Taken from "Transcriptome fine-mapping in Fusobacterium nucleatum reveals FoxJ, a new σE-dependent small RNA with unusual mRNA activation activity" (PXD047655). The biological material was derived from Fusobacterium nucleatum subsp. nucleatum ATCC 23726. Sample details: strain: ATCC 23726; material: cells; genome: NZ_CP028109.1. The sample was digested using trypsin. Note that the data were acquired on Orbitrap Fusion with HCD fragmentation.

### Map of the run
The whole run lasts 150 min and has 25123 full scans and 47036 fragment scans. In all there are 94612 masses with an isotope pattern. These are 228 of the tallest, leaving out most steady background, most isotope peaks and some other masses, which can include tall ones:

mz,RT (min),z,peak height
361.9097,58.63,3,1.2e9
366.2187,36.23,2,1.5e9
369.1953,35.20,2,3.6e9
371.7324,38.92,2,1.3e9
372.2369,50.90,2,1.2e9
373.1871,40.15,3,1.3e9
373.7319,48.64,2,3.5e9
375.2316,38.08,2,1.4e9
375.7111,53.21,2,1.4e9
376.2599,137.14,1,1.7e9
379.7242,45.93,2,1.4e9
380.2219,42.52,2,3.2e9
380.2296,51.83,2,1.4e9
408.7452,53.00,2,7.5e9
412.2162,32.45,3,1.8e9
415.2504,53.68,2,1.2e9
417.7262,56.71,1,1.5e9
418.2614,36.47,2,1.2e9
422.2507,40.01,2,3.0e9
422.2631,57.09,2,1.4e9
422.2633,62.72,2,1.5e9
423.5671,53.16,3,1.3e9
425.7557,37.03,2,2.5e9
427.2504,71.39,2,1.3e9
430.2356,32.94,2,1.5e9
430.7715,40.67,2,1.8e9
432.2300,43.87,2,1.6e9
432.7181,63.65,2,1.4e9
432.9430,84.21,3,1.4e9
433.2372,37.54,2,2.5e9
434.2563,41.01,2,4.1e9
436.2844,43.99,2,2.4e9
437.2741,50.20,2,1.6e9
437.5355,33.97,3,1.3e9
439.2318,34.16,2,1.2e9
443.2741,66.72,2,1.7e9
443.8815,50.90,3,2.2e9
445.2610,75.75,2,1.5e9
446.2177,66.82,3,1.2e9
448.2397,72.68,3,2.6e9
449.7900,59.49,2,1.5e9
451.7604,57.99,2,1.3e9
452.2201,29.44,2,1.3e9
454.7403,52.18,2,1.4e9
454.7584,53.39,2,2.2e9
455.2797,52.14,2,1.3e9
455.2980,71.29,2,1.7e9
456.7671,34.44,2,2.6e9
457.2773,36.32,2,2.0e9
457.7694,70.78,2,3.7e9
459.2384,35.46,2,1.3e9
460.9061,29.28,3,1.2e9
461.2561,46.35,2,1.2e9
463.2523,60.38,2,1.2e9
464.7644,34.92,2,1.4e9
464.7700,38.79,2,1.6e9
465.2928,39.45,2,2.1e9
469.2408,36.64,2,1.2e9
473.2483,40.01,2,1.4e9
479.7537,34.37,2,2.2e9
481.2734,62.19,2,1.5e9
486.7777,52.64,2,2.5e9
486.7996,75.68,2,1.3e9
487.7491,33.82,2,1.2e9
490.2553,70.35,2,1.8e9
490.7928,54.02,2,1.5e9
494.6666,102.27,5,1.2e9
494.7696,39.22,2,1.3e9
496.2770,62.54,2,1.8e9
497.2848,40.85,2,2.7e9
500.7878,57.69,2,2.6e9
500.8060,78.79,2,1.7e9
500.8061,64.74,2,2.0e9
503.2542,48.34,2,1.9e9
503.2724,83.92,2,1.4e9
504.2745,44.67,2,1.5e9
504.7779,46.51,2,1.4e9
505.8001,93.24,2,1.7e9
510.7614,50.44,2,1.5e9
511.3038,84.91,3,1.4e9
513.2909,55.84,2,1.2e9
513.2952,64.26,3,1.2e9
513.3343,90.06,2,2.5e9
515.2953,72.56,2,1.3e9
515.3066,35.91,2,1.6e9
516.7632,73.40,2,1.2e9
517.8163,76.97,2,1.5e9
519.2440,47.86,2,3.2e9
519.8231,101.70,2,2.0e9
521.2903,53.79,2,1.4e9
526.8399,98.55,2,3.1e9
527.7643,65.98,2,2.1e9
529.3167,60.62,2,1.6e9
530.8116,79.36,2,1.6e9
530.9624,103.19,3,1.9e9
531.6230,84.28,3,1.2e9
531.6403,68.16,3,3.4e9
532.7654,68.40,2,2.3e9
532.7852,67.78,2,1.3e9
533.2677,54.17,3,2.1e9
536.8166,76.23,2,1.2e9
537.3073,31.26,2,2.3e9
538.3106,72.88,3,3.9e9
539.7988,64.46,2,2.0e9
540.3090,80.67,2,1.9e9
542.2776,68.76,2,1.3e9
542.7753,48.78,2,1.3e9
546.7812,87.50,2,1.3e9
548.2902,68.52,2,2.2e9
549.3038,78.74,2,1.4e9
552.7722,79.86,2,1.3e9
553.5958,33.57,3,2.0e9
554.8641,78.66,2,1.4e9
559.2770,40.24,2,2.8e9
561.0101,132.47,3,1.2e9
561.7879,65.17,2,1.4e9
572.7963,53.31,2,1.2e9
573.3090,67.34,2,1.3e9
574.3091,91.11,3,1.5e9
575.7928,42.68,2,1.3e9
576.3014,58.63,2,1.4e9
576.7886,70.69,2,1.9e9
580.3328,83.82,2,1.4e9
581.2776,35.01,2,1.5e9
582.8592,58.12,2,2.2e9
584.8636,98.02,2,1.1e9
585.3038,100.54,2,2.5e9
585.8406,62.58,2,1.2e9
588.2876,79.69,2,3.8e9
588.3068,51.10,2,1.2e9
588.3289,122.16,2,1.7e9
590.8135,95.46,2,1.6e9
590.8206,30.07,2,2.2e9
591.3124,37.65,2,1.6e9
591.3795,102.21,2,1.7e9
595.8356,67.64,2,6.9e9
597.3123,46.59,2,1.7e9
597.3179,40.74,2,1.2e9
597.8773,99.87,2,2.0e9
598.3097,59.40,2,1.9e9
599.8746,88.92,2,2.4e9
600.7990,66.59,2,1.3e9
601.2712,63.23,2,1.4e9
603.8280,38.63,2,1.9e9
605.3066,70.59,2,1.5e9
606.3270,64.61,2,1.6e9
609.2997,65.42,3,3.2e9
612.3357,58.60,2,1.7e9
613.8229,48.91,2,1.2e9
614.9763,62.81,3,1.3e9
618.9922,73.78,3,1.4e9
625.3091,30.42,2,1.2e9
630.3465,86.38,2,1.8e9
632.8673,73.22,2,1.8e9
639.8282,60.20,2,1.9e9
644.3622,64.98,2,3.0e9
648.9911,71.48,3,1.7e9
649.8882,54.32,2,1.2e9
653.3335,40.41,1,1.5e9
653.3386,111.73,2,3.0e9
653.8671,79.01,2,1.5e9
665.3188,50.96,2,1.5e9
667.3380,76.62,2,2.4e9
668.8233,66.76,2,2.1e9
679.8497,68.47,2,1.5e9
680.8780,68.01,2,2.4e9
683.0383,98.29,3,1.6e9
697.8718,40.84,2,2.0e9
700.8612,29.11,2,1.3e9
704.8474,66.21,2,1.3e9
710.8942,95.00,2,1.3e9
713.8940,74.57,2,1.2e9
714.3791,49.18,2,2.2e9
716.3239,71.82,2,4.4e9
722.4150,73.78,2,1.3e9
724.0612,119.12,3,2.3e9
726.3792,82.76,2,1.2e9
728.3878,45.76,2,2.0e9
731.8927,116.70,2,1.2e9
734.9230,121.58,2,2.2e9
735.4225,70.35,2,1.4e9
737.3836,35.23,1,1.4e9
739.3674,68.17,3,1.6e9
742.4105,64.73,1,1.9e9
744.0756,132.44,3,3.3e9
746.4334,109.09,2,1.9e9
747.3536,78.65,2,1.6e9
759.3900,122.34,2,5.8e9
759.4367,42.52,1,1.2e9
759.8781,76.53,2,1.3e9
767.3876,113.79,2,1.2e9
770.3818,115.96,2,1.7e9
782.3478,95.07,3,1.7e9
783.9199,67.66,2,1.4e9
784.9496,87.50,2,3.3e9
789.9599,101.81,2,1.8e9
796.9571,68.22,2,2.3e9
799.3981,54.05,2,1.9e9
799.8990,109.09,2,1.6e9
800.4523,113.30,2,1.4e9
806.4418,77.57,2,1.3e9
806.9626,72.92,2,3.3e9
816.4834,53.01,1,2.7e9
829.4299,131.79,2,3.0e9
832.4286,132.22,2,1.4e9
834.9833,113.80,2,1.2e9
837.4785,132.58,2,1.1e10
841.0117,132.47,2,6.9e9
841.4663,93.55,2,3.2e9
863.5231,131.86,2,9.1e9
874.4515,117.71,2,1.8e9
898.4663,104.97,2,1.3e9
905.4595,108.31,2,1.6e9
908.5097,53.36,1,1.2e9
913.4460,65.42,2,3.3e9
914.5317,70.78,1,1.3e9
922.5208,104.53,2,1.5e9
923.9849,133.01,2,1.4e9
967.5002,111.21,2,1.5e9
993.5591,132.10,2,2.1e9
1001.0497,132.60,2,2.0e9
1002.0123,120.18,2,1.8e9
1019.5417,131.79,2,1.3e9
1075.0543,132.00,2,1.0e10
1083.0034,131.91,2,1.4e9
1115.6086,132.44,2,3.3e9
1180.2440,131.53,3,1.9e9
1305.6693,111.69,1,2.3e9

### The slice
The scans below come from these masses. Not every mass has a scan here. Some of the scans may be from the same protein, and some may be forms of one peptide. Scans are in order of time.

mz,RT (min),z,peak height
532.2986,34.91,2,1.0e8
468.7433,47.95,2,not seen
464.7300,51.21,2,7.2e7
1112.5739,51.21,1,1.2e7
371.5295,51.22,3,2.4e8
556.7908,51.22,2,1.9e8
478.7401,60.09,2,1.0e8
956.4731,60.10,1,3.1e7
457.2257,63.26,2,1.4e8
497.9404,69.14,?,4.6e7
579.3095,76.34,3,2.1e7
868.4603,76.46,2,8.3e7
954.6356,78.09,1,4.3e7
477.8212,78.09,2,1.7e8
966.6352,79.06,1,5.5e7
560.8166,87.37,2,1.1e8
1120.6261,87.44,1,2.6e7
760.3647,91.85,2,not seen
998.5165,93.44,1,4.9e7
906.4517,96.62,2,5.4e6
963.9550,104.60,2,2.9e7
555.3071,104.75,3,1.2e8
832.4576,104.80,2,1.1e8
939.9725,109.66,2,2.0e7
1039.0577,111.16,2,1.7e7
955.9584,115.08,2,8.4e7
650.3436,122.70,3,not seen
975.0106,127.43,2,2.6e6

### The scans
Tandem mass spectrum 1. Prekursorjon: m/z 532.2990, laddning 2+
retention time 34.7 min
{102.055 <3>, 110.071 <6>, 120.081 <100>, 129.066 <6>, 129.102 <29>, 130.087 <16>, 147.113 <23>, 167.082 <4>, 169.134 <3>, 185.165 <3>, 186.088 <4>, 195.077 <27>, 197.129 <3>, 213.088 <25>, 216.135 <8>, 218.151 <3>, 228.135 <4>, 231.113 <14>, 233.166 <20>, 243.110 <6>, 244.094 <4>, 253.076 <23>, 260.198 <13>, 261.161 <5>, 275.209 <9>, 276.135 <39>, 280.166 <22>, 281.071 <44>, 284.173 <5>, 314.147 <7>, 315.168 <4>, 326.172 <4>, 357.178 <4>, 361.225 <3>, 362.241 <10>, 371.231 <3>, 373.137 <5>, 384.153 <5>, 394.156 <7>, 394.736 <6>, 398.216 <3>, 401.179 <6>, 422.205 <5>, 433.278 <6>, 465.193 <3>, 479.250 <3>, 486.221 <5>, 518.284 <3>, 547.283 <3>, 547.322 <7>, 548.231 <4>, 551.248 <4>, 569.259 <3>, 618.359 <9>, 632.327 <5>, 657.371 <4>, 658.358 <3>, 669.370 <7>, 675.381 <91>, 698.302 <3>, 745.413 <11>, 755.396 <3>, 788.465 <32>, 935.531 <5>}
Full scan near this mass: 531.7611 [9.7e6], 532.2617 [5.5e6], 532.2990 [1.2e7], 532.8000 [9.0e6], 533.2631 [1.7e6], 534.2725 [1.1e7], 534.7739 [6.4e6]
Fragment assignments:
y1+ 147.113
y2+ 275.209
y3+ 362.241
y4+ 433.278
y5+ 547.322
y6+ 618.359
y7+ 675.381
y8+ 788.465
y8++ 394.736
y9+ 935.531
b2+ 129.066
b3+ 276.135
y1-H2O+ 129.102
y1-NH3+ 130.087
y7-H2O+ 657.371
y7-NH3+ 658.358
int AN 186.088
int SK 216.135
int FL-CO 233.166
int GAN 243.110
int FL 261.161
int GANA 314.147
imm. F 120.081
Possible peptides: {"GAFLGANASKK": "very high, 99%"}

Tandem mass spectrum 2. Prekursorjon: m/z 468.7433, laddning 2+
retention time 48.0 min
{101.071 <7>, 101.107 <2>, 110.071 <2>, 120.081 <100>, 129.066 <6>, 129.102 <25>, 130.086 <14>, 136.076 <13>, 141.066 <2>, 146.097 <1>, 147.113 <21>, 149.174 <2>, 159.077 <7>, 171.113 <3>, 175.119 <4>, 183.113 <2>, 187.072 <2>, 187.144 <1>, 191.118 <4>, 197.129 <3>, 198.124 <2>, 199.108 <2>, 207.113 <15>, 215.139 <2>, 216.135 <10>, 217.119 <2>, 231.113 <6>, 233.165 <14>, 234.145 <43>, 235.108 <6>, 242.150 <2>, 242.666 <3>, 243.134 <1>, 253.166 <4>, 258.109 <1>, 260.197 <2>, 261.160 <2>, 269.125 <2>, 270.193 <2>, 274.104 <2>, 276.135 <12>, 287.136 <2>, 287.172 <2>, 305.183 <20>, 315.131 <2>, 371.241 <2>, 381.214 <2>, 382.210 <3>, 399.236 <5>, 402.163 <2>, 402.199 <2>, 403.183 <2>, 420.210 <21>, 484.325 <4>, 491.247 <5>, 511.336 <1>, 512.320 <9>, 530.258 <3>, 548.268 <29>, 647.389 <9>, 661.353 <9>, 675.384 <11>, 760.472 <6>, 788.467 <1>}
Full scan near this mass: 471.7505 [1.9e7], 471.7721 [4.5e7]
Relative to scan 1, the neutral mass is about 127.11 Da lighter. The peaks in common include scan 1's b2+, b3+ and y1+. Shifted by that mass: that scan's y5+ to 420.210 (y4+ here), y6+ to 491.247 (y5+ here), y7+ to 548.268 (y6+ here), y8+ to 661.353 (y7+ here).
Fragment assignments:
y1+ 147.113
y2+ 234.145
y3+ 305.183
y4+ 420.210
y5+ 491.247
y6+ 548.268
y7+ 661.353
b2+ 129.066
b3+ 276.135
y1-H2O+ 129.102
y1-NH3+ 130.086
y2-H2O+ 216.135
y2-NH3+ 217.119
y3-H2O+ 287.172
y4-H2O+ 402.199
y4-NH3+ 403.183
y6-H2O+ 530.258
a2+ 101.071
int AS-H2O 141.066
int AS 159.077
int LG 171.113
int AN[Deamidated] 187.072
int FL-CO 233.165
int LGA 242.150
int AN[Deamidated]A 258.109
int FL 261.160
int N[Deamidated]AS 274.104
int GAN[Deamidated]A 315.131
imm. K 101.107
imm. F 120.081
Possible peptides: {"GAFLGAN[Deamidated]ASK": "very high, 99%"}

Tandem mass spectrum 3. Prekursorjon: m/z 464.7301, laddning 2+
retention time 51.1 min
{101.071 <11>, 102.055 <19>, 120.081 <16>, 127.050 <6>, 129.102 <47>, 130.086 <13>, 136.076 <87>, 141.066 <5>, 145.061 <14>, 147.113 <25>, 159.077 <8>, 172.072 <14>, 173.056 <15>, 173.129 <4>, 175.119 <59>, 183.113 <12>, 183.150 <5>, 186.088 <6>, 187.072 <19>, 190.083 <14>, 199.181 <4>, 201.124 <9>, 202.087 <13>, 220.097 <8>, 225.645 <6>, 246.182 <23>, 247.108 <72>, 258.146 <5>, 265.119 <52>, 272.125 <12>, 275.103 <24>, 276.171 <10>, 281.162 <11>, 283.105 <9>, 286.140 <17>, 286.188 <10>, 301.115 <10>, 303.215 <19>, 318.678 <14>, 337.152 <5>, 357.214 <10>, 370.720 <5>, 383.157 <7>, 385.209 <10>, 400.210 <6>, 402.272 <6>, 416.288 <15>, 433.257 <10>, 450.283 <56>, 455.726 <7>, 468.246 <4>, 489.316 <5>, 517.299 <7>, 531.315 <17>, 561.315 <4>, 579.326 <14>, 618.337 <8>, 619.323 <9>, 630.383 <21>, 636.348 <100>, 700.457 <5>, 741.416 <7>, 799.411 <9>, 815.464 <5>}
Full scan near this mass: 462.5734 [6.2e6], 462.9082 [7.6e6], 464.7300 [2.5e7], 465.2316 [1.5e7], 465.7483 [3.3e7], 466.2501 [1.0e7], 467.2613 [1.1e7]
Fragment assignments:
y1+ 175.119
y2+ 303.215
y3+ 450.283
y4+ 579.326
y5+ 636.348
y5++ 318.678
y6+ 799.411
y6++ 400.210
y2-NH3+ 286.188
y3-NH3+ 433.257
y4-H2O+ 561.315
y4-H2O++ 281.162
y5-H2O+ 618.337
y5-NH3+ 619.323
b2-H2O+ 275.103
a1+ 102.055
a2+ 265.119
parent-H2O++ 455.726
int GE-CO 159.077
int GE 187.072
int FK 276.171
imm. F 120.081
imm. Y 136.076
Possible peptides: {"EYGEFKR": "very high, 99%"}

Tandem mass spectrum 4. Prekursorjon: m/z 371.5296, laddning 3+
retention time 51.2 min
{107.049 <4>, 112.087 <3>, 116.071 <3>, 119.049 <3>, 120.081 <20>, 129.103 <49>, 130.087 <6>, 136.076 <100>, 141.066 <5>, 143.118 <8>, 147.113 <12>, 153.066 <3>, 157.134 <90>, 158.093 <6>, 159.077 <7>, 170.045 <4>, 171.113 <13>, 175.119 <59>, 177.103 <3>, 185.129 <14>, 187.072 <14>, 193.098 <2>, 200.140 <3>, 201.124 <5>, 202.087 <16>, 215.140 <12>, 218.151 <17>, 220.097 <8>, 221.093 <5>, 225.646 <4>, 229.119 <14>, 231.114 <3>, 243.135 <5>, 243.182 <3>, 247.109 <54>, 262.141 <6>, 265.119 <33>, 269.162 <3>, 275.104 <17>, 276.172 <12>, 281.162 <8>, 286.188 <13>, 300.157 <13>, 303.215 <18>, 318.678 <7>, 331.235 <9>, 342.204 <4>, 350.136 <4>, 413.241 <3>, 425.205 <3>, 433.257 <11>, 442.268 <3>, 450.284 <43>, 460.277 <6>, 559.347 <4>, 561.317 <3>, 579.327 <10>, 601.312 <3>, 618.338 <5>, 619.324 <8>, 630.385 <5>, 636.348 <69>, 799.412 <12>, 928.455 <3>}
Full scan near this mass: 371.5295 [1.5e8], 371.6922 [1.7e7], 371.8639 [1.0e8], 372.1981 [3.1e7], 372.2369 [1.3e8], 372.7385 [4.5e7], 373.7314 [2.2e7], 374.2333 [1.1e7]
Against scan 3, this peptide measures about 184.12 Da heavier. The two peak together, so the shorter may have broken off the longer in the ion source. The peaks in common include scan 3's y1+, y2+, y3+, y4+, y5+, y5++ and y6+.
Fragment assignments:
y1+ 175.119
y2+ 303.215
y3+ 450.284
y3++ 225.646
y4+ 579.327
y5+ 636.348
y5++ 318.678
y6+ 799.412
y7+ 928.455
b2+ 185.129
y1-NH3+ 158.093
y2-NH3+ 286.188
y3-NH3+ 433.257
y4-H2O+ 561.317
y4-H2O++ 281.162
y5-H2O+ 618.338
y5-NH3+ 619.324
a2+ 157.134
int GE-CO 159.077
int GE 187.072
int YG-CO 193.098
int IE-CO 215.140
int YG 221.093
int IE 243.135
int FK 276.172
int EYG 350.136
imm. R-NH3 112.087
imm. F 120.081
imm. Y 136.076
Possible peptides: {"AIEYGEFKR": "very high, 99%"}
Probably mixed in: LAVEIAK (2+), giving y1+ 147.113, y2+ 218.151, y3+ 331.235, b4+ 413.241, y4+ 460.277, y5+ 559.347, y6+ 630.385

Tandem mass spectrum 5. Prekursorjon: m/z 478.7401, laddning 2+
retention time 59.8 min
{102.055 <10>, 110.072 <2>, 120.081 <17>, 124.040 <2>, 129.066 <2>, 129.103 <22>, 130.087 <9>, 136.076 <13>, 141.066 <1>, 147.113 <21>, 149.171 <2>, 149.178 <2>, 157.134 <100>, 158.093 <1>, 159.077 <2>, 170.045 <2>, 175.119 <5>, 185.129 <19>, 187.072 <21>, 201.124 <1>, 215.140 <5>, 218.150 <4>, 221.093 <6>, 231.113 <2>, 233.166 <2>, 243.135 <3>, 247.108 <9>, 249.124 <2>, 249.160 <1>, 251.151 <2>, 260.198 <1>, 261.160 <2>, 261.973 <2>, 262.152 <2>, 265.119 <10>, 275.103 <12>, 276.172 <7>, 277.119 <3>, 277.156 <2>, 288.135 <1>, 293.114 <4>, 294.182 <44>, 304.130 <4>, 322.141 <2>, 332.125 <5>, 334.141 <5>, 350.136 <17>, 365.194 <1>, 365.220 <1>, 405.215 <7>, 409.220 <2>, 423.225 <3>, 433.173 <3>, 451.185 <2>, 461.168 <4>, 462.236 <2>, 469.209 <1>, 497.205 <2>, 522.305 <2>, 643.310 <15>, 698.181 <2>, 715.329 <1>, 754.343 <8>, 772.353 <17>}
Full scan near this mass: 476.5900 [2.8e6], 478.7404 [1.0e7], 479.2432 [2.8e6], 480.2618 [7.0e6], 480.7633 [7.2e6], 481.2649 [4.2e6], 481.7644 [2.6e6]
Compared with scan 4, this peptide measures about 156.10 Da lighter. Shared peaks include scan 4's b2+. Moved by the same mass: that scan's y2+ to 147.113 (y1+ here), y3+ to 294.182 (y2+ here), y4+ to 423.225 (y3+ here), y6+ to 643.310 (y5+ here), y7+ to 772.353 (y6+ here).
Fragment assignments:
y1+ 147.113
y2+ 294.182
y3+ 423.225
y5+ 643.310
y6+ 772.353
b2+ 185.129
y1-H2O+ 129.103
y1-NH3+ 130.087
y2-H2O+ 276.172
y2-NH3+ 277.156
y3-H2O+ 405.215
y4-H2O+ 462.236
y6-H2O+ 754.343
a2+ 157.134
int GE-CO 159.077
int GE 187.072
int IE-CO 215.140
int YG 221.093
int IE 243.135
int EF-CO 249.124
int EY-CO 265.119
int EY-H2O 275.103
int EF 277.119
int EY 293.114
int EYG-H2O 332.125
int GEF 334.141
int EYG 350.136
int YGEF 497.205
imm. E 102.055
imm. F 120.081
imm. Y 136.076
Possible peptides: {"AIEYGEFK": "very high, 99%"}

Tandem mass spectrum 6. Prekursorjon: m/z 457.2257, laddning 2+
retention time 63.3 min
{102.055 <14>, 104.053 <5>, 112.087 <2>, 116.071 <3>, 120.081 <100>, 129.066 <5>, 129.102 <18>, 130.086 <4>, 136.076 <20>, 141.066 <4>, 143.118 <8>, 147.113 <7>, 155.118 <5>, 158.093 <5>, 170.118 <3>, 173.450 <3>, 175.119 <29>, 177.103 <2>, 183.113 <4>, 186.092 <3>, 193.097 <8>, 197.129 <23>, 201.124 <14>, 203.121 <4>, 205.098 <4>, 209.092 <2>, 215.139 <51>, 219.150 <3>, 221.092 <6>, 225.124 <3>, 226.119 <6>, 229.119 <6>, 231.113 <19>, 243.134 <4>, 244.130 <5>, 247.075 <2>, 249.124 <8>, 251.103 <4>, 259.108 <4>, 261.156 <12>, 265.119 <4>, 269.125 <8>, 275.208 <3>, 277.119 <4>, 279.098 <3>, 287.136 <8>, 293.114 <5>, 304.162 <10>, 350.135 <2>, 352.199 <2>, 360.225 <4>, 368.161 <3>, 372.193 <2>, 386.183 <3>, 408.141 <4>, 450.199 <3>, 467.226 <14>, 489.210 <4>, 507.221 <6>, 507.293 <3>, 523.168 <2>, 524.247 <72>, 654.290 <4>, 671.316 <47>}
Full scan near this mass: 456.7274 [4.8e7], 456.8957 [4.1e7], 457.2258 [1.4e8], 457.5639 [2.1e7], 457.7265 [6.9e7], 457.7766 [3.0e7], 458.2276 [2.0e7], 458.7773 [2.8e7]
Fragment assignments:
y1+ 175.119
y2+ 304.162
y3+ 467.226
y4+ 524.247
y5+ 671.316
b2+ 243.134
y1-NH3+ 158.093
y2-NH3+ 287.136
y3-NH3+ 450.199
y4-NH3+ 507.221
y5-NH3+ 654.290
b2-H2O+ 225.124
b3-H2O+ 372.193
a1+ 102.055
a2+ 215.139
int FG-CO 177.103
int GY-CO 193.097
int FG 205.098
int GY 221.092
int YE-CO 265.119
int YE 293.114
int GYE 350.135
int FGY 368.161
imm. R-NH3 112.087
imm. F 120.081
imm. Y 136.076
Possible peptides: {"ELFGYER": "very high, 99%"}

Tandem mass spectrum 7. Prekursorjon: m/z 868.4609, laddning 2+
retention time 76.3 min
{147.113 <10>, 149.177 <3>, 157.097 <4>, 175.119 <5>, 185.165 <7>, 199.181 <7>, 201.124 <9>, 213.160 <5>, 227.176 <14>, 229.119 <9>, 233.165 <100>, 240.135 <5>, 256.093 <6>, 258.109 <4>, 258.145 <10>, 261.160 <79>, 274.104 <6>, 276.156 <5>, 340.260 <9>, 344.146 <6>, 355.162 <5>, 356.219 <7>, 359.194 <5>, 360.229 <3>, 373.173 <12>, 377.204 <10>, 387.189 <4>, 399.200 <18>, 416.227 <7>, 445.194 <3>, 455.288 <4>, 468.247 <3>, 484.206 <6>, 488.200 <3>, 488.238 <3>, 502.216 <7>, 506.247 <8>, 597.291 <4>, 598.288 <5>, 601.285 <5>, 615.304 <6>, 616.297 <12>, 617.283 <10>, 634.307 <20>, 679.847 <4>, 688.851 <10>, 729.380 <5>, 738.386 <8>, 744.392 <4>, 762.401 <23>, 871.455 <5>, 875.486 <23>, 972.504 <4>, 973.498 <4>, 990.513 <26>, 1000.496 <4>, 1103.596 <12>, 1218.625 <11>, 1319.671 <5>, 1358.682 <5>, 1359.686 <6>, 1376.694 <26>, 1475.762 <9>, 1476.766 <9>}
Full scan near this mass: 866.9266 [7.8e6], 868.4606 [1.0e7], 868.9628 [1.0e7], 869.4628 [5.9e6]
Fragment assignments:
y1+ 147.113
y2+ 276.156
y3+ 377.204
y4+ 506.247
y5+ 634.307
y6+ 762.401
y7+ 875.486
y8+ 990.513
y9+ 1103.596
y10+ 1218.625
y11+ 1319.671
y12+ 1376.694
y12++ 688.851
y13+ 1475.762
y13++ 738.386
b2+ 261.160
b3+ 360.229
y2-H2O+ 258.145
y3-H2O+ 359.194
y4-H2O+ 488.238
y5-H2O+ 616.297
y5-NH3+ 617.283
y6-H2O+ 744.392
y8-H2O+ 972.504
y12-H2O+ 1358.682
y12-H2O++ 679.847
y13-H2O++ 729.380
a2+ 233.165
int VG 157.097
int LV-CO 185.165
int DI-CO 201.124
int LV 213.160
int DI 229.119
int GTD-H2O 256.093
int QE 258.109
int GTD 274.104
int DID 344.146
int VGTD 373.173
int GTDI 387.189
int TDID 445.194
int QETE 488.200
y12-H2O+ isotope 1359.686
y13+ isotope 1476.766
Possible peptides: {"FLVGTDIDLKQETEK": "very high, 99%"}

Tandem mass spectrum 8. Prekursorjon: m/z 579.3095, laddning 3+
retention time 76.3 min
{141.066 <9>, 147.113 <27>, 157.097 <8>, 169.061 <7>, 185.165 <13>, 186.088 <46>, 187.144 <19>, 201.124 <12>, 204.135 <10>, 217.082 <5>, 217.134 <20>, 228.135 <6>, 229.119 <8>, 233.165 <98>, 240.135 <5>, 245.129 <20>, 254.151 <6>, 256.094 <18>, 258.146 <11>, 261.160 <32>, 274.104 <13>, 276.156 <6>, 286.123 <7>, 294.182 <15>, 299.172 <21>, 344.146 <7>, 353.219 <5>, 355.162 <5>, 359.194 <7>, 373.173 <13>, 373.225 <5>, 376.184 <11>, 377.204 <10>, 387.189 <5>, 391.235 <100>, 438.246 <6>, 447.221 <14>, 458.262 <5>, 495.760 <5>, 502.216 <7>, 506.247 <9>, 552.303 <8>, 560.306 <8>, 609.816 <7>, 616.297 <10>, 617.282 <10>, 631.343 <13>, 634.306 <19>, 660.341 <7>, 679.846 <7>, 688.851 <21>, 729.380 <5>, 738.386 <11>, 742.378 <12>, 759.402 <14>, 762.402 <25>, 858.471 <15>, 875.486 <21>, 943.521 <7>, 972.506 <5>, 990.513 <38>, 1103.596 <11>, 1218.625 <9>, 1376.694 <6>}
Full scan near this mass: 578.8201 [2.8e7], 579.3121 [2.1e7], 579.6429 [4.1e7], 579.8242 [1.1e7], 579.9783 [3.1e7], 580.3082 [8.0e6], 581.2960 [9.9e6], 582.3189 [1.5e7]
Same neutral mass as scan 7, in a different charge state and at about the same time. Shared peaks include that scan's y6+, y7+, y8+, y9+, y10+, y12+, y12++ and y13++.
Fragment assignments:
y1+ 147.113
y2+ 276.156
y3+ 377.204
y4+ 506.247
y5+ 634.306
y6+ 762.402
y7+ 875.486
y7++ 438.246
y8+ 990.513
y8++ 495.760
y9+ 1103.596
y9++ 552.303
y10+ 1218.625
y10++ 609.816
y11++ 660.341
y12+ 1376.694
y12++ 688.851
y13++ 738.386
b2+ 261.160
y2-H2O+ 258.146
y3-H2O+ 359.194
y5-H2O+ 616.297
y5-NH3+ 617.282
y8-H2O+ 972.506
y12-H2O++ 679.846
y13-H2O++ 729.380
a2+ 233.165
int VG 157.097
int DI-CO 201.124
int TD 217.082
int DI 229.119
int GTD-H2O 256.094
int GTD 274.104
int DID 344.146
int VGTD 373.173
int GTDI 387.189
Possible peptides: {"FLVGTDIDLKQETEK": "very high, 99%"}
Probably mixed in: ANIVQALAGDGK (2+), giving b2+ 186.088, y2+ 204.135, b3+ 299.172, y4+ 376.184, y5+ 447.221, y6+ 560.306, y7+ 631.343, y8+ 759.402, y9+ 858.471

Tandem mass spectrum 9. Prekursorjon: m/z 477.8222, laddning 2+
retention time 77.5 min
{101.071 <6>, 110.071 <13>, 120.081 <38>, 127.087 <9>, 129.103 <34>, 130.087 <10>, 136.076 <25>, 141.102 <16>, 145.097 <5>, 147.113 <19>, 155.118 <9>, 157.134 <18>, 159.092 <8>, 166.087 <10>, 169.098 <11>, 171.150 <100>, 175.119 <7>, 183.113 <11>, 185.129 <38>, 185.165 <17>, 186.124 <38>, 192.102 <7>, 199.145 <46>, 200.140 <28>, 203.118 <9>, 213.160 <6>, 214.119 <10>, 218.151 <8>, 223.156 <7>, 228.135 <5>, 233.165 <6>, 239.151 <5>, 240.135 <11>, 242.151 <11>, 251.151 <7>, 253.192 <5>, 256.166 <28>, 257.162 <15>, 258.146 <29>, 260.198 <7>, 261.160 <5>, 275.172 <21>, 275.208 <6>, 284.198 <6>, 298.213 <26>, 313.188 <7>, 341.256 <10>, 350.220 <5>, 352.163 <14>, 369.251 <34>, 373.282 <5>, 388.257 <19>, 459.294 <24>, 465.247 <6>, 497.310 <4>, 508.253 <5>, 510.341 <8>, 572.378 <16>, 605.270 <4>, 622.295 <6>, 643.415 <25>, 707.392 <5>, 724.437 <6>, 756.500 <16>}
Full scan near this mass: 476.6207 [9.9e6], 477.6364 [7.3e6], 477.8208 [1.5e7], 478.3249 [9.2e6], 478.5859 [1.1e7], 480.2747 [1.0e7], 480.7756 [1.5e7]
Fragment assignments:
y1+ 147.113
y2+ 275.172
y3+ 388.257
y4+ 459.294
y5+ 572.378
y6+ 643.415
y7+ 756.500
b2+ 199.145
y1-H2O+ 129.103
y1-NH3+ 130.087
y2-H2O+ 257.162
y2-NH3+ 258.146
a2+ 171.150
int AIA 256.166
int VIA 284.198
int IAI 298.213
int ALQ 313.188
int IAIA 369.251
imm. Q 101.071
Possible peptides: {"VVIAIALQK": "very high, 99%"}

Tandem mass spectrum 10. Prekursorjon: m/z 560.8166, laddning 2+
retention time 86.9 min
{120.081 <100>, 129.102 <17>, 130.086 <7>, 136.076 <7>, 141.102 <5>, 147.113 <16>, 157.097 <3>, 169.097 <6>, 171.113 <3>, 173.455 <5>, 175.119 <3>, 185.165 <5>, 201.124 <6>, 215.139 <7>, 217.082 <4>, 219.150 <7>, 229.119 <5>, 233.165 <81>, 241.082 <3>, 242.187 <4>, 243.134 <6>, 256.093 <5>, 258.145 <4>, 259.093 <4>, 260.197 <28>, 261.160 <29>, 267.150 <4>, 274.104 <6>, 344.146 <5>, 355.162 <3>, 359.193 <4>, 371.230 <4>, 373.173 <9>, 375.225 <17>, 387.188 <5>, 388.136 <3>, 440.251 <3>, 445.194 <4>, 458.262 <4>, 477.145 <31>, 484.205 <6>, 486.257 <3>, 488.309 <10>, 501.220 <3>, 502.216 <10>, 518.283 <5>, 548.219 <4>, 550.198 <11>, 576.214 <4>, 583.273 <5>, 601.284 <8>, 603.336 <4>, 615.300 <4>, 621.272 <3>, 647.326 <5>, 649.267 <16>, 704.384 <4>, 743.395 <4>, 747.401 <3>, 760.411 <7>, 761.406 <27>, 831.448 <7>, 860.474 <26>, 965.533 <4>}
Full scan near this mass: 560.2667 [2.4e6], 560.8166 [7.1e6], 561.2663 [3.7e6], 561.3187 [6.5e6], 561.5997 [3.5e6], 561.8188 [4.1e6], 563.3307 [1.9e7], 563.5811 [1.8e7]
Relative to scan 8, the neutral mass is about 615.29 Da lighter. Shared peaks include scan 8's b2+ and y1+. Moved by the same mass: scan 8's y7+ to 260.197 (y2+ here), y8+ to 375.225 (y3+ here), y9+ to 488.309 (y4+ here), y10+ to 603.336 (y5+ here), y12+ to 761.406 (y7+ here).
Fragment assignments:
y1+ 147.113
y2+ 260.197
y3+ 375.225
y4+ 488.309
y5+ 603.336
y6+ 704.384
y7+ 761.406
y8+ 860.474
b2+ 261.160
y1-H2O+ 129.102
y1-NH3+ 130.086
y2-H2O+ 242.187
y7-H2O+ 743.395
a2+ 233.165
int VG 157.097
int DI-CO 201.124
int TD 217.082
int DI 229.119
int GTD-H2O 256.093
int VGT 258.145
int GTD 274.104
int DID 344.146
int LVGT 371.230
int VGTD 373.173
int GTDI 387.188
int TDID 445.194
imm. F 120.081
Possible peptides: {"FLVGTDIDLK": "very high, 99%"}

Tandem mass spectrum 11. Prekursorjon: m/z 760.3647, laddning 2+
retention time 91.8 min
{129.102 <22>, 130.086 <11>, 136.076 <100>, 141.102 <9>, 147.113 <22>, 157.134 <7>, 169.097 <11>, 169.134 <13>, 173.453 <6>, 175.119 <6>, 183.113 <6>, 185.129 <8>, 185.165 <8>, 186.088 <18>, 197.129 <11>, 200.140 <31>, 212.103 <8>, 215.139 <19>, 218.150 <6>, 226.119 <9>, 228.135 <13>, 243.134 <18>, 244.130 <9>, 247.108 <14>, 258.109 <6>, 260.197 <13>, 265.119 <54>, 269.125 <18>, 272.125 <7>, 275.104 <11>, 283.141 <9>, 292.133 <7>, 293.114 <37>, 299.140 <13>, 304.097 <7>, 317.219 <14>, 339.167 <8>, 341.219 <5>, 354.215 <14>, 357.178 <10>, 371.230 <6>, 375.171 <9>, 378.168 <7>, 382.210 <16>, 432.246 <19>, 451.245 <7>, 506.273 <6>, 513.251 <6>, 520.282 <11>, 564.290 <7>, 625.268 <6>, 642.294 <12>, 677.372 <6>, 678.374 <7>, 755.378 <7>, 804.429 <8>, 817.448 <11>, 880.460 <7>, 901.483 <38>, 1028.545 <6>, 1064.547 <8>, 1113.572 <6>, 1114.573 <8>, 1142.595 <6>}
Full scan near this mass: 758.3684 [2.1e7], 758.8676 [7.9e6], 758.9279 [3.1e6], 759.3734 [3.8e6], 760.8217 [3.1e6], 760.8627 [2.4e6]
Fragment assignments:
y1+ 147.113
y2+ 260.197
y4+ 520.282
y7+ 804.429
y8+ 901.483
y8++ 451.245
y9+ 1064.547
b2+ 293.114
y1-H2O+ 129.102
y1-NH3+ 130.086
y3-H2O+ 371.230
b2-H2O+ 275.104
a2+ 265.119
int PGN 269.125
int PGNI 382.210
int PGNIM 513.251
int PGNIME 642.294
imm. Y 136.076
Possible peptides: {"EYYYPGNIMELK": "very high, 99%"}

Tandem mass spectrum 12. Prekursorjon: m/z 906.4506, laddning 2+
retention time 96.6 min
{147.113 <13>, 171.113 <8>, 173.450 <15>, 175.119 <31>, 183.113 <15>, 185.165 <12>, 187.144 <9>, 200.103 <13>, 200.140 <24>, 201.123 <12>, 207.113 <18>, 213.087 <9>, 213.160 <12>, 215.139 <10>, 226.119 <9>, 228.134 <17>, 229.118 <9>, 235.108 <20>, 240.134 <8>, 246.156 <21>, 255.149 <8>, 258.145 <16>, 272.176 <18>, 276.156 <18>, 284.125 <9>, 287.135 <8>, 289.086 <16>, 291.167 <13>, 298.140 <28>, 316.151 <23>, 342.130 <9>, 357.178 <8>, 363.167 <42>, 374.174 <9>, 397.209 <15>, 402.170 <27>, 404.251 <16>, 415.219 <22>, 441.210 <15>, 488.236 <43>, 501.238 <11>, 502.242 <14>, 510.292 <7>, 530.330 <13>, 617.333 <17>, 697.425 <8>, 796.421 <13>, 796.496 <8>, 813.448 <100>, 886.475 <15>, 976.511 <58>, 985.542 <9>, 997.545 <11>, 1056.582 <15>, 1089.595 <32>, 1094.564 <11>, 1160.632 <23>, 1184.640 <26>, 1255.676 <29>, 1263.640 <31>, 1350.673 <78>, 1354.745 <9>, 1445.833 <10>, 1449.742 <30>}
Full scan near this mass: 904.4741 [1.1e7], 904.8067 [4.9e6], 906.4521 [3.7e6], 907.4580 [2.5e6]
Fragment assignments:
y1+ 175.119
y4+ 530.330
y7+ 813.448
y8+ 976.511
y9+ 1089.595
y10+ 1160.632
y11+ 1263.640
y12+ 1350.673
y13+ 1449.742
b2+ 235.108
b3+ 363.167
y2-NH3+ 287.135
y7-NH3+ 796.421
a2+ 207.113
int AQ 200.103
int QV-CO 200.140
int QV 228.134
int PGE 284.125
int PGEL 397.209
int PGELI 510.292
Possible peptides: {"YAQVSCALYPGELIER": "very high, 99%"}

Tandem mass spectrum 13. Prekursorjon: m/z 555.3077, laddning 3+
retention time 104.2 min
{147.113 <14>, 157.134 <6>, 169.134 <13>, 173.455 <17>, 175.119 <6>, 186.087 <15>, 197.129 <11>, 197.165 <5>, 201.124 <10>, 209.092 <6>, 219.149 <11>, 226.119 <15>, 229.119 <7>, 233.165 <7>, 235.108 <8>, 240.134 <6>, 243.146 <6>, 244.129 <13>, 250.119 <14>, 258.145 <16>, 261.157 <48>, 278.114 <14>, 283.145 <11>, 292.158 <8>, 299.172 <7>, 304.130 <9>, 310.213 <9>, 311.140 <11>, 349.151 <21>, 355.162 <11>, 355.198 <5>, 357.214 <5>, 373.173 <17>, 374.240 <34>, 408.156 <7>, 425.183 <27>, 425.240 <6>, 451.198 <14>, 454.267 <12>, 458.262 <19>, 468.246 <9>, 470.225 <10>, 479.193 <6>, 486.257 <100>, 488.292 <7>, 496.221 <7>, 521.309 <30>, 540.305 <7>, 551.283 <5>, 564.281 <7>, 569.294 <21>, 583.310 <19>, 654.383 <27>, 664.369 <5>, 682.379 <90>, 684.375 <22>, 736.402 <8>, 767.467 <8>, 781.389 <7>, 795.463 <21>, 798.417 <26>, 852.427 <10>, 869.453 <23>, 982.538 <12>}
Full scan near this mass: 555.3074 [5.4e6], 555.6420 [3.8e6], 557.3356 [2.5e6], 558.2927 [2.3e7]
Fragment assignments:
y1+ 147.113
y2+ 261.157
y3+ 374.240
y4+ 521.309
y5+ 684.375
y6+ 798.417
y7+ 869.453
y8+ 982.538
b2+ 258.145
b3+ 373.173
b4+ 486.257
b5+ 583.310
b5++ 292.158
b6+ 682.379
b7+ 795.463
y2-H2O+ 243.146
y2-NH3+ 244.129
y3-NH3+ 357.214
y6-NH3+ 781.389
y7-NH3+ 852.427
b2-H2O+ 240.134
b3-H2O+ 355.162
b4-H2O+ 468.246
b6-H2O+ 664.369
b8-NH3++ 425.240
a4+ 458.262
a6+ 654.383
a7+ 767.467
int PV-CO 169.134
int AN 186.087
int PV 197.129
int DI-CO 201.124
int DI 229.119
int NY-CO 250.119
int NY 278.114
int YF-CO 283.145
int LAN 299.172
int IPV 310.213
int YF 311.140
int ANY 349.151
int NYF 425.183
int ANYF 496.221
Possible peptides: {"KEDIPVLANYFLNK": "very high, 99%"}

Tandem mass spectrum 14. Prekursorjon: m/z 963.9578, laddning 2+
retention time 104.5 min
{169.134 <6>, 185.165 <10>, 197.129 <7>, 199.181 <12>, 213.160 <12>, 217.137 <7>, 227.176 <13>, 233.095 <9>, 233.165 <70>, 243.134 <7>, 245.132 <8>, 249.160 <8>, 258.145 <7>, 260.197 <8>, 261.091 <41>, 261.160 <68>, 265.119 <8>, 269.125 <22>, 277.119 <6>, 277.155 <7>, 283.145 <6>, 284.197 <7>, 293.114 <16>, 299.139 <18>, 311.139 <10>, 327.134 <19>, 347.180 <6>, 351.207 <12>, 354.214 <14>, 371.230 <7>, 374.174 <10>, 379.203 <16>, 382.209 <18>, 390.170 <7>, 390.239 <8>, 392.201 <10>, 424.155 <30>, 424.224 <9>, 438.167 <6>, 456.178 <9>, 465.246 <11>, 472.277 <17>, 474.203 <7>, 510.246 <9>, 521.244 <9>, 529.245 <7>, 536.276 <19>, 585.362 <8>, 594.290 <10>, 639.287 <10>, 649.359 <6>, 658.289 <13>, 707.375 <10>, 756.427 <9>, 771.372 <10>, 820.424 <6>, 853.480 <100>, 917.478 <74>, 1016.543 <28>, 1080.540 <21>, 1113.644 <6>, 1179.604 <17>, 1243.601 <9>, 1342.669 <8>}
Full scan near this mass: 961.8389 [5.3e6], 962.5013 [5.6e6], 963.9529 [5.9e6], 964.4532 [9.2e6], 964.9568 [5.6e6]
Fragment assignments:
y2+ 260.197
y4+ 536.276
y5+ 649.359
y7+ 820.424
y8+ 917.478
y9+ 1080.540
y10+ 1243.601
b2+ 261.160
b3+ 392.201
b4+ 521.244
y3-H2O+ 371.230
y4-CH4SO+ 472.277
y5-CH4SO+ 585.362
y7-CH4SO+ 756.427
y8-CH4SO+ 853.480
y9-CH4SO+ 1016.543
y10-CH4SO+ 1179.604
y11-CH4SO+ 1342.669
a2+ 233.165
int PGN 269.125
int LME 374.174
int PGNI 382.209
int IM[Oxidation]E 390.170
int MEY 424.155
int EYY-H2O 438.167
int EYY 456.178
int PGNIM[Oxidation] 529.245
int PGNIM[Oxidation]E 658.289
Possible peptides: {"FLMEYYYPGNIM[Oxidation]ELK": "very high, 99%"}

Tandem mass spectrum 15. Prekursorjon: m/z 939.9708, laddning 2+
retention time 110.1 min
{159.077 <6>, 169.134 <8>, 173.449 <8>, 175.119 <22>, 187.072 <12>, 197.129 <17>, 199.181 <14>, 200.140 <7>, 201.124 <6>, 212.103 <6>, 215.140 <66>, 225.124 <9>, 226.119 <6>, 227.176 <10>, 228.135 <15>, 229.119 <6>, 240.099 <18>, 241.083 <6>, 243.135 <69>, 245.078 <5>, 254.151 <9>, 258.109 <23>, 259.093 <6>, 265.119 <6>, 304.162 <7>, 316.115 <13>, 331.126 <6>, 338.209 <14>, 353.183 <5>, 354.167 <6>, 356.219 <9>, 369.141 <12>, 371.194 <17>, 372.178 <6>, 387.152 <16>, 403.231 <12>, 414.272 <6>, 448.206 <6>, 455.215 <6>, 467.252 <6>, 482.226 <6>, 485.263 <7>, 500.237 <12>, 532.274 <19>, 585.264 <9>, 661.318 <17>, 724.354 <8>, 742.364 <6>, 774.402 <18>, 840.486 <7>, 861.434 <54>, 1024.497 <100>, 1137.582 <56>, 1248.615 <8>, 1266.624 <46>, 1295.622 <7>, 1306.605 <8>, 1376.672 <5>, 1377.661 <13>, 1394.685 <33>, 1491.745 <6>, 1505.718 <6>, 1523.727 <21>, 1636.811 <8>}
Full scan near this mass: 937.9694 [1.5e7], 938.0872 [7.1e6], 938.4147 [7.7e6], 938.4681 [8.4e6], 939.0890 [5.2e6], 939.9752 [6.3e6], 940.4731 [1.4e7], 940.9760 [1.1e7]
Fragment assignments:
y1+ 175.119
y2+ 304.162
y3+ 403.231
y4+ 532.274
y5+ 661.318
y6+ 774.402
y7+ 861.434
y8+ 1024.497
y9+ 1137.582
y10+ 1266.624
y11+ 1394.685
y12+ 1523.727
y13+ 1636.811
b2+ 243.135
b3+ 356.219
b4+ 485.263
b6+ 742.364
y10-H2O+ 1248.615
y11-H2O+ 1376.672
y11-NH3+ 1377.661
y12-H2O+ 1505.718
b2-H2O+ 225.124
b3-H2O+ 338.209
b4-H2O+ 467.252
b6-H2O+ 724.354
a2+ 215.140
int IL-CO 199.181
int SL 201.124
int IL 227.176
int EV 229.119
int EQ-H2O 240.099
int EE-H2O 241.083
int EQ 258.109
int EE 259.093
int LEQ-H2O 353.183
int LEE-H2O 354.167
int EQE-H2O 369.141
int LEQ 371.194
int LEE 372.178
int EQE 387.152
int LEQE 500.237
Possible peptides: {"EILEQEIYSLEEVER": "very high, 99%"}

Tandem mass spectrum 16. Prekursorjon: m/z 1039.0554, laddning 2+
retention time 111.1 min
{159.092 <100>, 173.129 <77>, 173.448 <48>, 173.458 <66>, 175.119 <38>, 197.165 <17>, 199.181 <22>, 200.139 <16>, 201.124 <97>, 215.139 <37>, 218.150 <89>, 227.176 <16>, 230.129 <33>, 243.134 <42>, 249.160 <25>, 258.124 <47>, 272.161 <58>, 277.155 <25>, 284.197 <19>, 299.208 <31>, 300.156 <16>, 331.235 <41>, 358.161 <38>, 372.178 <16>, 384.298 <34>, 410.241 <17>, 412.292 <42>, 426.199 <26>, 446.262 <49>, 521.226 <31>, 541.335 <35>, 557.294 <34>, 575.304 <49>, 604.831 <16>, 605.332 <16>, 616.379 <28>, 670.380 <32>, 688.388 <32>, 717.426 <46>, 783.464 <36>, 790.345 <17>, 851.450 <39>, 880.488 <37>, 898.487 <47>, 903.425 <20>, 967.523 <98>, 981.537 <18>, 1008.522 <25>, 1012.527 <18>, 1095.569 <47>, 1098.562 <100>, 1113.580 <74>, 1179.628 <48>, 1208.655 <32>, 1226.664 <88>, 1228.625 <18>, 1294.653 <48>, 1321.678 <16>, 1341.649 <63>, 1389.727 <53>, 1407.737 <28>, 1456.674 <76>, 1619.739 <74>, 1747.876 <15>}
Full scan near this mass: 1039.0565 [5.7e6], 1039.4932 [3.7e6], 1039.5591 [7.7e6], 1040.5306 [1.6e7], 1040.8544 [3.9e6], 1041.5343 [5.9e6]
Fragment assignments:
y2+ 218.150
y3+ 331.235
y4+ 446.262
y5+ 575.304
y6+ 688.388
y7+ 851.450
y11+ 1179.628
y12+ 1294.653
y13+ 1407.737
b3+ 299.208
b4+ 412.292
b5+ 541.335
b6+ 670.380
b7+ 783.464
b8+ 898.487
b10+ 1012.527
b11+ 1113.580
b11++ 557.294
b12+ 1226.664
b13+ 1389.727
y2-H2O+ 200.139
y2-NH3+ 201.124
b11-H2O+ 1095.569
b12-H2O+ 1208.655
b12-H2O++ 604.831
a4+ 384.298
int LL-CO 199.181
int TI 215.139
int LL 227.176
int LE 243.134
int IY-CO 249.160
int GTI 272.161
int IY 277.155
int GLL 284.197
int DIA 300.156
int EID 358.161
int LEE 372.178
int YIED 521.226
b12-H2O++ isotope 605.332
Possible peptides: {"KGLLEEIDGGTIYIEDIAK": "very high, 99%"}

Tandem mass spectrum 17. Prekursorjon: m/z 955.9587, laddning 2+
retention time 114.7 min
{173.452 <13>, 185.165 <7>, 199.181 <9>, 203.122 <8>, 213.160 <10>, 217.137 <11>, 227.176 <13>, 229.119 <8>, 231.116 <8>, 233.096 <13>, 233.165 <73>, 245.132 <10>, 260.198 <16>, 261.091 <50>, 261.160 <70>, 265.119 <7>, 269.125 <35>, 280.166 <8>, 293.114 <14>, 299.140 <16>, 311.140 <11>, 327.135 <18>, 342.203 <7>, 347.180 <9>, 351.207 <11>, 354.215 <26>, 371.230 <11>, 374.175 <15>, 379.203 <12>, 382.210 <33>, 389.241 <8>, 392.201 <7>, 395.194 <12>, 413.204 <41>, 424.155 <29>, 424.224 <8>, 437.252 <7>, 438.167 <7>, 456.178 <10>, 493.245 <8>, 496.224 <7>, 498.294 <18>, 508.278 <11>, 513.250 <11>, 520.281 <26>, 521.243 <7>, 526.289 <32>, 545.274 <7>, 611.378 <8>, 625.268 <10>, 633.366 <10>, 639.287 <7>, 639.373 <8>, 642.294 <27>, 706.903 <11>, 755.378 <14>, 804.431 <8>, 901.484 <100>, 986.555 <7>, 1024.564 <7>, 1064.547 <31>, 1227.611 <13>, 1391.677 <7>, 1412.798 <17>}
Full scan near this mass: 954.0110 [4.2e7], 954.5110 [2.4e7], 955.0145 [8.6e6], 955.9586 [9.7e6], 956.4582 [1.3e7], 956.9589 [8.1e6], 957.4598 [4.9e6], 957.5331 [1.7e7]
Against scan 14, this peptide measures about 16.00 Da lighter. Shared peaks include that scan's b2+, b3+, b4+ and y2+. Shifted by that mass: scan 14's y4+ to 520.281, y5+ to 633.366, y7+ to 804.431, y8+ to 901.484, y9+ to 1064.547.
Fragment assignments:
y2+ 260.198
y3+ 389.241
y4+ 520.281
y5+ 633.366
y7+ 804.431
y8+ 901.484
y9+ 1064.547
y10+ 1227.611
b2+ 261.160
b3+ 392.201
b4+ 521.243
y3-H2O+ 371.230
a2+ 233.165
int PGN 269.125
int LME 374.175
int PGNI 382.210
int MEY 424.155
int EYY-H2O 438.167
int EYY 456.178
int PGNIM 513.250
int PGNIME 642.294
Possible peptides: {"FLMEYYYPGNIMELK": "very high, 99%"}

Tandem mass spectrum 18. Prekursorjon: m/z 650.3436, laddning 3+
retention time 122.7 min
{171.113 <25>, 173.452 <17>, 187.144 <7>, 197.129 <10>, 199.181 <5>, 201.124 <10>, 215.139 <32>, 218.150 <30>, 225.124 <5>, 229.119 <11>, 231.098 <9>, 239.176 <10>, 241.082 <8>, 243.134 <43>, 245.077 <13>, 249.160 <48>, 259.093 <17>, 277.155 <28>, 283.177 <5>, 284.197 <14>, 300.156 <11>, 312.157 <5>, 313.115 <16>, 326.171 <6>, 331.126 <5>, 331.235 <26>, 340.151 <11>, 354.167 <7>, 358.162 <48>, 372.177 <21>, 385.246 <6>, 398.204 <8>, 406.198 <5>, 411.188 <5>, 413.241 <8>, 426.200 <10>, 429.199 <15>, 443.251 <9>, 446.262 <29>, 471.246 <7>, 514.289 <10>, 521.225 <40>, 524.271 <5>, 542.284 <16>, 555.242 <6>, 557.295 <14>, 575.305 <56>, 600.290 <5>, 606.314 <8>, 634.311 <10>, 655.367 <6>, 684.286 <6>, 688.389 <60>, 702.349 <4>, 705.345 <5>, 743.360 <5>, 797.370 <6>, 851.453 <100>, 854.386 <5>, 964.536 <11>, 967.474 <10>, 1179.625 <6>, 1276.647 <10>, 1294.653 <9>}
Compared with scan 16, the neutral mass is about 128.09 Da lighter. Shared peaks include scan 16's y2+, y3+, y4+, y5+, y6+, y7+, y11+ and y12+. Shifted by that mass: that scan's b4+ to 284.197 (b3+ here), b5+ to 413.241 (b4+ here), b6+ to 542.284 (b5+ here), b7+ to 655.367 (b6+ here).
Fragment assignments:
y2+ 218.150
y3+ 331.235
y4+ 446.262
y5+ 575.305
y6+ 688.389
y7+ 851.453
y8+ 964.536
y11+ 1179.625
y12+ 1294.653
b2+ 171.113
b3+ 284.197
b4+ 413.241
b5+ 542.284
b6+ 655.367
y2-NH3+ 201.124
y5-H2O+ 557.295
y12-H2O+ 1276.647
b5-H2O+ 524.271
b10-H2O+ 967.474
a4+ 385.246
a5+ 514.289
int TI-CO 187.144
int TI-H2O 197.129
int TI 215.139
int LE-H2O 225.124
int ID 229.119
int EE-CO 231.098
int EE-H2O 241.082
int LE 243.134
int ED 245.077
int IY-CO 249.160
int EE 259.093
int IY 277.155
int DIA 300.156
int DGGT 331.126
int EID-H2O 340.151
int LEE-H2O 354.167
int EID 358.162
int LEE 372.177
int YIE 406.198
int EDIA 429.199
int IEDI 471.246
int YIED 521.225
Possible peptides: {"GLLEEIDGGTIYIEDIAK": "very high, 99%"}

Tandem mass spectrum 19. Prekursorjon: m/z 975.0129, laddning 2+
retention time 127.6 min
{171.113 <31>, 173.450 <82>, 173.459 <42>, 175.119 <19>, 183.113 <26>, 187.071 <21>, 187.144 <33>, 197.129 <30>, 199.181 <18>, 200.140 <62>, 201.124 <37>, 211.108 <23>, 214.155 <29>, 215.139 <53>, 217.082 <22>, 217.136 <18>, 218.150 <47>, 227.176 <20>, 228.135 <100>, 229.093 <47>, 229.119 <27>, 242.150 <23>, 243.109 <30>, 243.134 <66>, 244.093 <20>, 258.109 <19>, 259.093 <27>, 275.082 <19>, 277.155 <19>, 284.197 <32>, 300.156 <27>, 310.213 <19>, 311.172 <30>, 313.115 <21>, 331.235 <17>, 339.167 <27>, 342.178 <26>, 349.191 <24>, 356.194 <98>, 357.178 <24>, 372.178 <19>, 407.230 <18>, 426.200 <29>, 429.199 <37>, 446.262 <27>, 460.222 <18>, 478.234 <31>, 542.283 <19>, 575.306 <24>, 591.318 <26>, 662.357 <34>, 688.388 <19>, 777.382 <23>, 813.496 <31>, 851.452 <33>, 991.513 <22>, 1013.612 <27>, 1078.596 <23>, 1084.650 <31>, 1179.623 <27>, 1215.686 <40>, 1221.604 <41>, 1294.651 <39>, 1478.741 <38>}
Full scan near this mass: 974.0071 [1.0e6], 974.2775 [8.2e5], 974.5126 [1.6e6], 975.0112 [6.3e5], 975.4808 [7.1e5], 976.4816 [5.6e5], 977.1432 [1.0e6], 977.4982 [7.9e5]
The same neutral mass as scan 18, at another charge, but 5 min later. The peaks in common include scan 18's y2+, y3+, y4+, y5+, y6+, y7+, y11+ and y12+.
Fragment assignments:
y2+ 218.150
y3+ 331.235
y4+ 446.262
y5+ 575.306
y6+ 688.388
y7+ 851.452
y11+ 1179.623
y12+ 1294.651
b2+ 171.113
b3+ 284.197
b5+ 542.283
y2-H2O+ 200.140
y2-NH3+ 201.124
Possible peptides: {"GLLEEIDGGTIYIEDIAK": "very high, 99%"}

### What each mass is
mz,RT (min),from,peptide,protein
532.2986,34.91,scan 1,GAFLGANASKK,atoC
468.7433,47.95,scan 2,GAFLGAN[Deamidated]ASK,atoC
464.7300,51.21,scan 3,EYGEFKR,atoC
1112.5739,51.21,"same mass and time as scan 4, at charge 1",AIEYGEFKR,atoC
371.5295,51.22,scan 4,AIEYGEFKR,atoC
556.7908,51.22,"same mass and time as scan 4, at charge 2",AIEYGEFKR,atoC
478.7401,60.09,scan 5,AIEYGEFK,atoC
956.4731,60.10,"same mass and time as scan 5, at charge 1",AIEYGEFK,atoC
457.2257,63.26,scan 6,ELFGYER,atoC
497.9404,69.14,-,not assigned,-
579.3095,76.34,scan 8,FLVGTDIDLKQETEK,atoC
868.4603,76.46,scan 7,FLVGTDIDLKQETEK,atoC
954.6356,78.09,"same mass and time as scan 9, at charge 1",VVIAIALQK,atoC
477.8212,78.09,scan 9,VVIAIALQK,atoC
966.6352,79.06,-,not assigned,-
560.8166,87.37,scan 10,FLVGTDIDLK,atoC
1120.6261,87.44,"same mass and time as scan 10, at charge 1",FLVGTDIDLK,atoC
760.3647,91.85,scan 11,EYYYPGNIMELK,atoC
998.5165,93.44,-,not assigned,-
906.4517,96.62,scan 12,YAQVSCALYPGELIER,atoC
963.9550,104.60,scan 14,FLMEYYYPGNIM[Oxidation]ELK,atoC
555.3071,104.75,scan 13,KEDIPVLANYFLNK,atoC
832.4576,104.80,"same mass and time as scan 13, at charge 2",KEDIPVLANYFLNK,atoC
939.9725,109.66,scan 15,EILEQEIYSLEEVER,atoC
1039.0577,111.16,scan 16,KGLLEEIDGGTIYIEDIAK,atoC
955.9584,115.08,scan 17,FLMEYYYPGNIMELK,atoC
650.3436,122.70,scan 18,GLLEEIDGGTIYIEDIAK,atoC
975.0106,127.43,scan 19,GLLEEIDGGTIYIEDIAK,atoC

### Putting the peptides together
- Scans 1, 2, 3, 4, 5, 6, 7, 8, 9, 10, 11, 12, 13, 14, 15, 16, 17, 18 and 19: 16 peptides of Sigma-54 interaction domain protein (atoC, D5RBS7). These scans cover residues 194-245, 257-265, 278-292, 317-330, 349-363 and 407-430 of its 461 residues.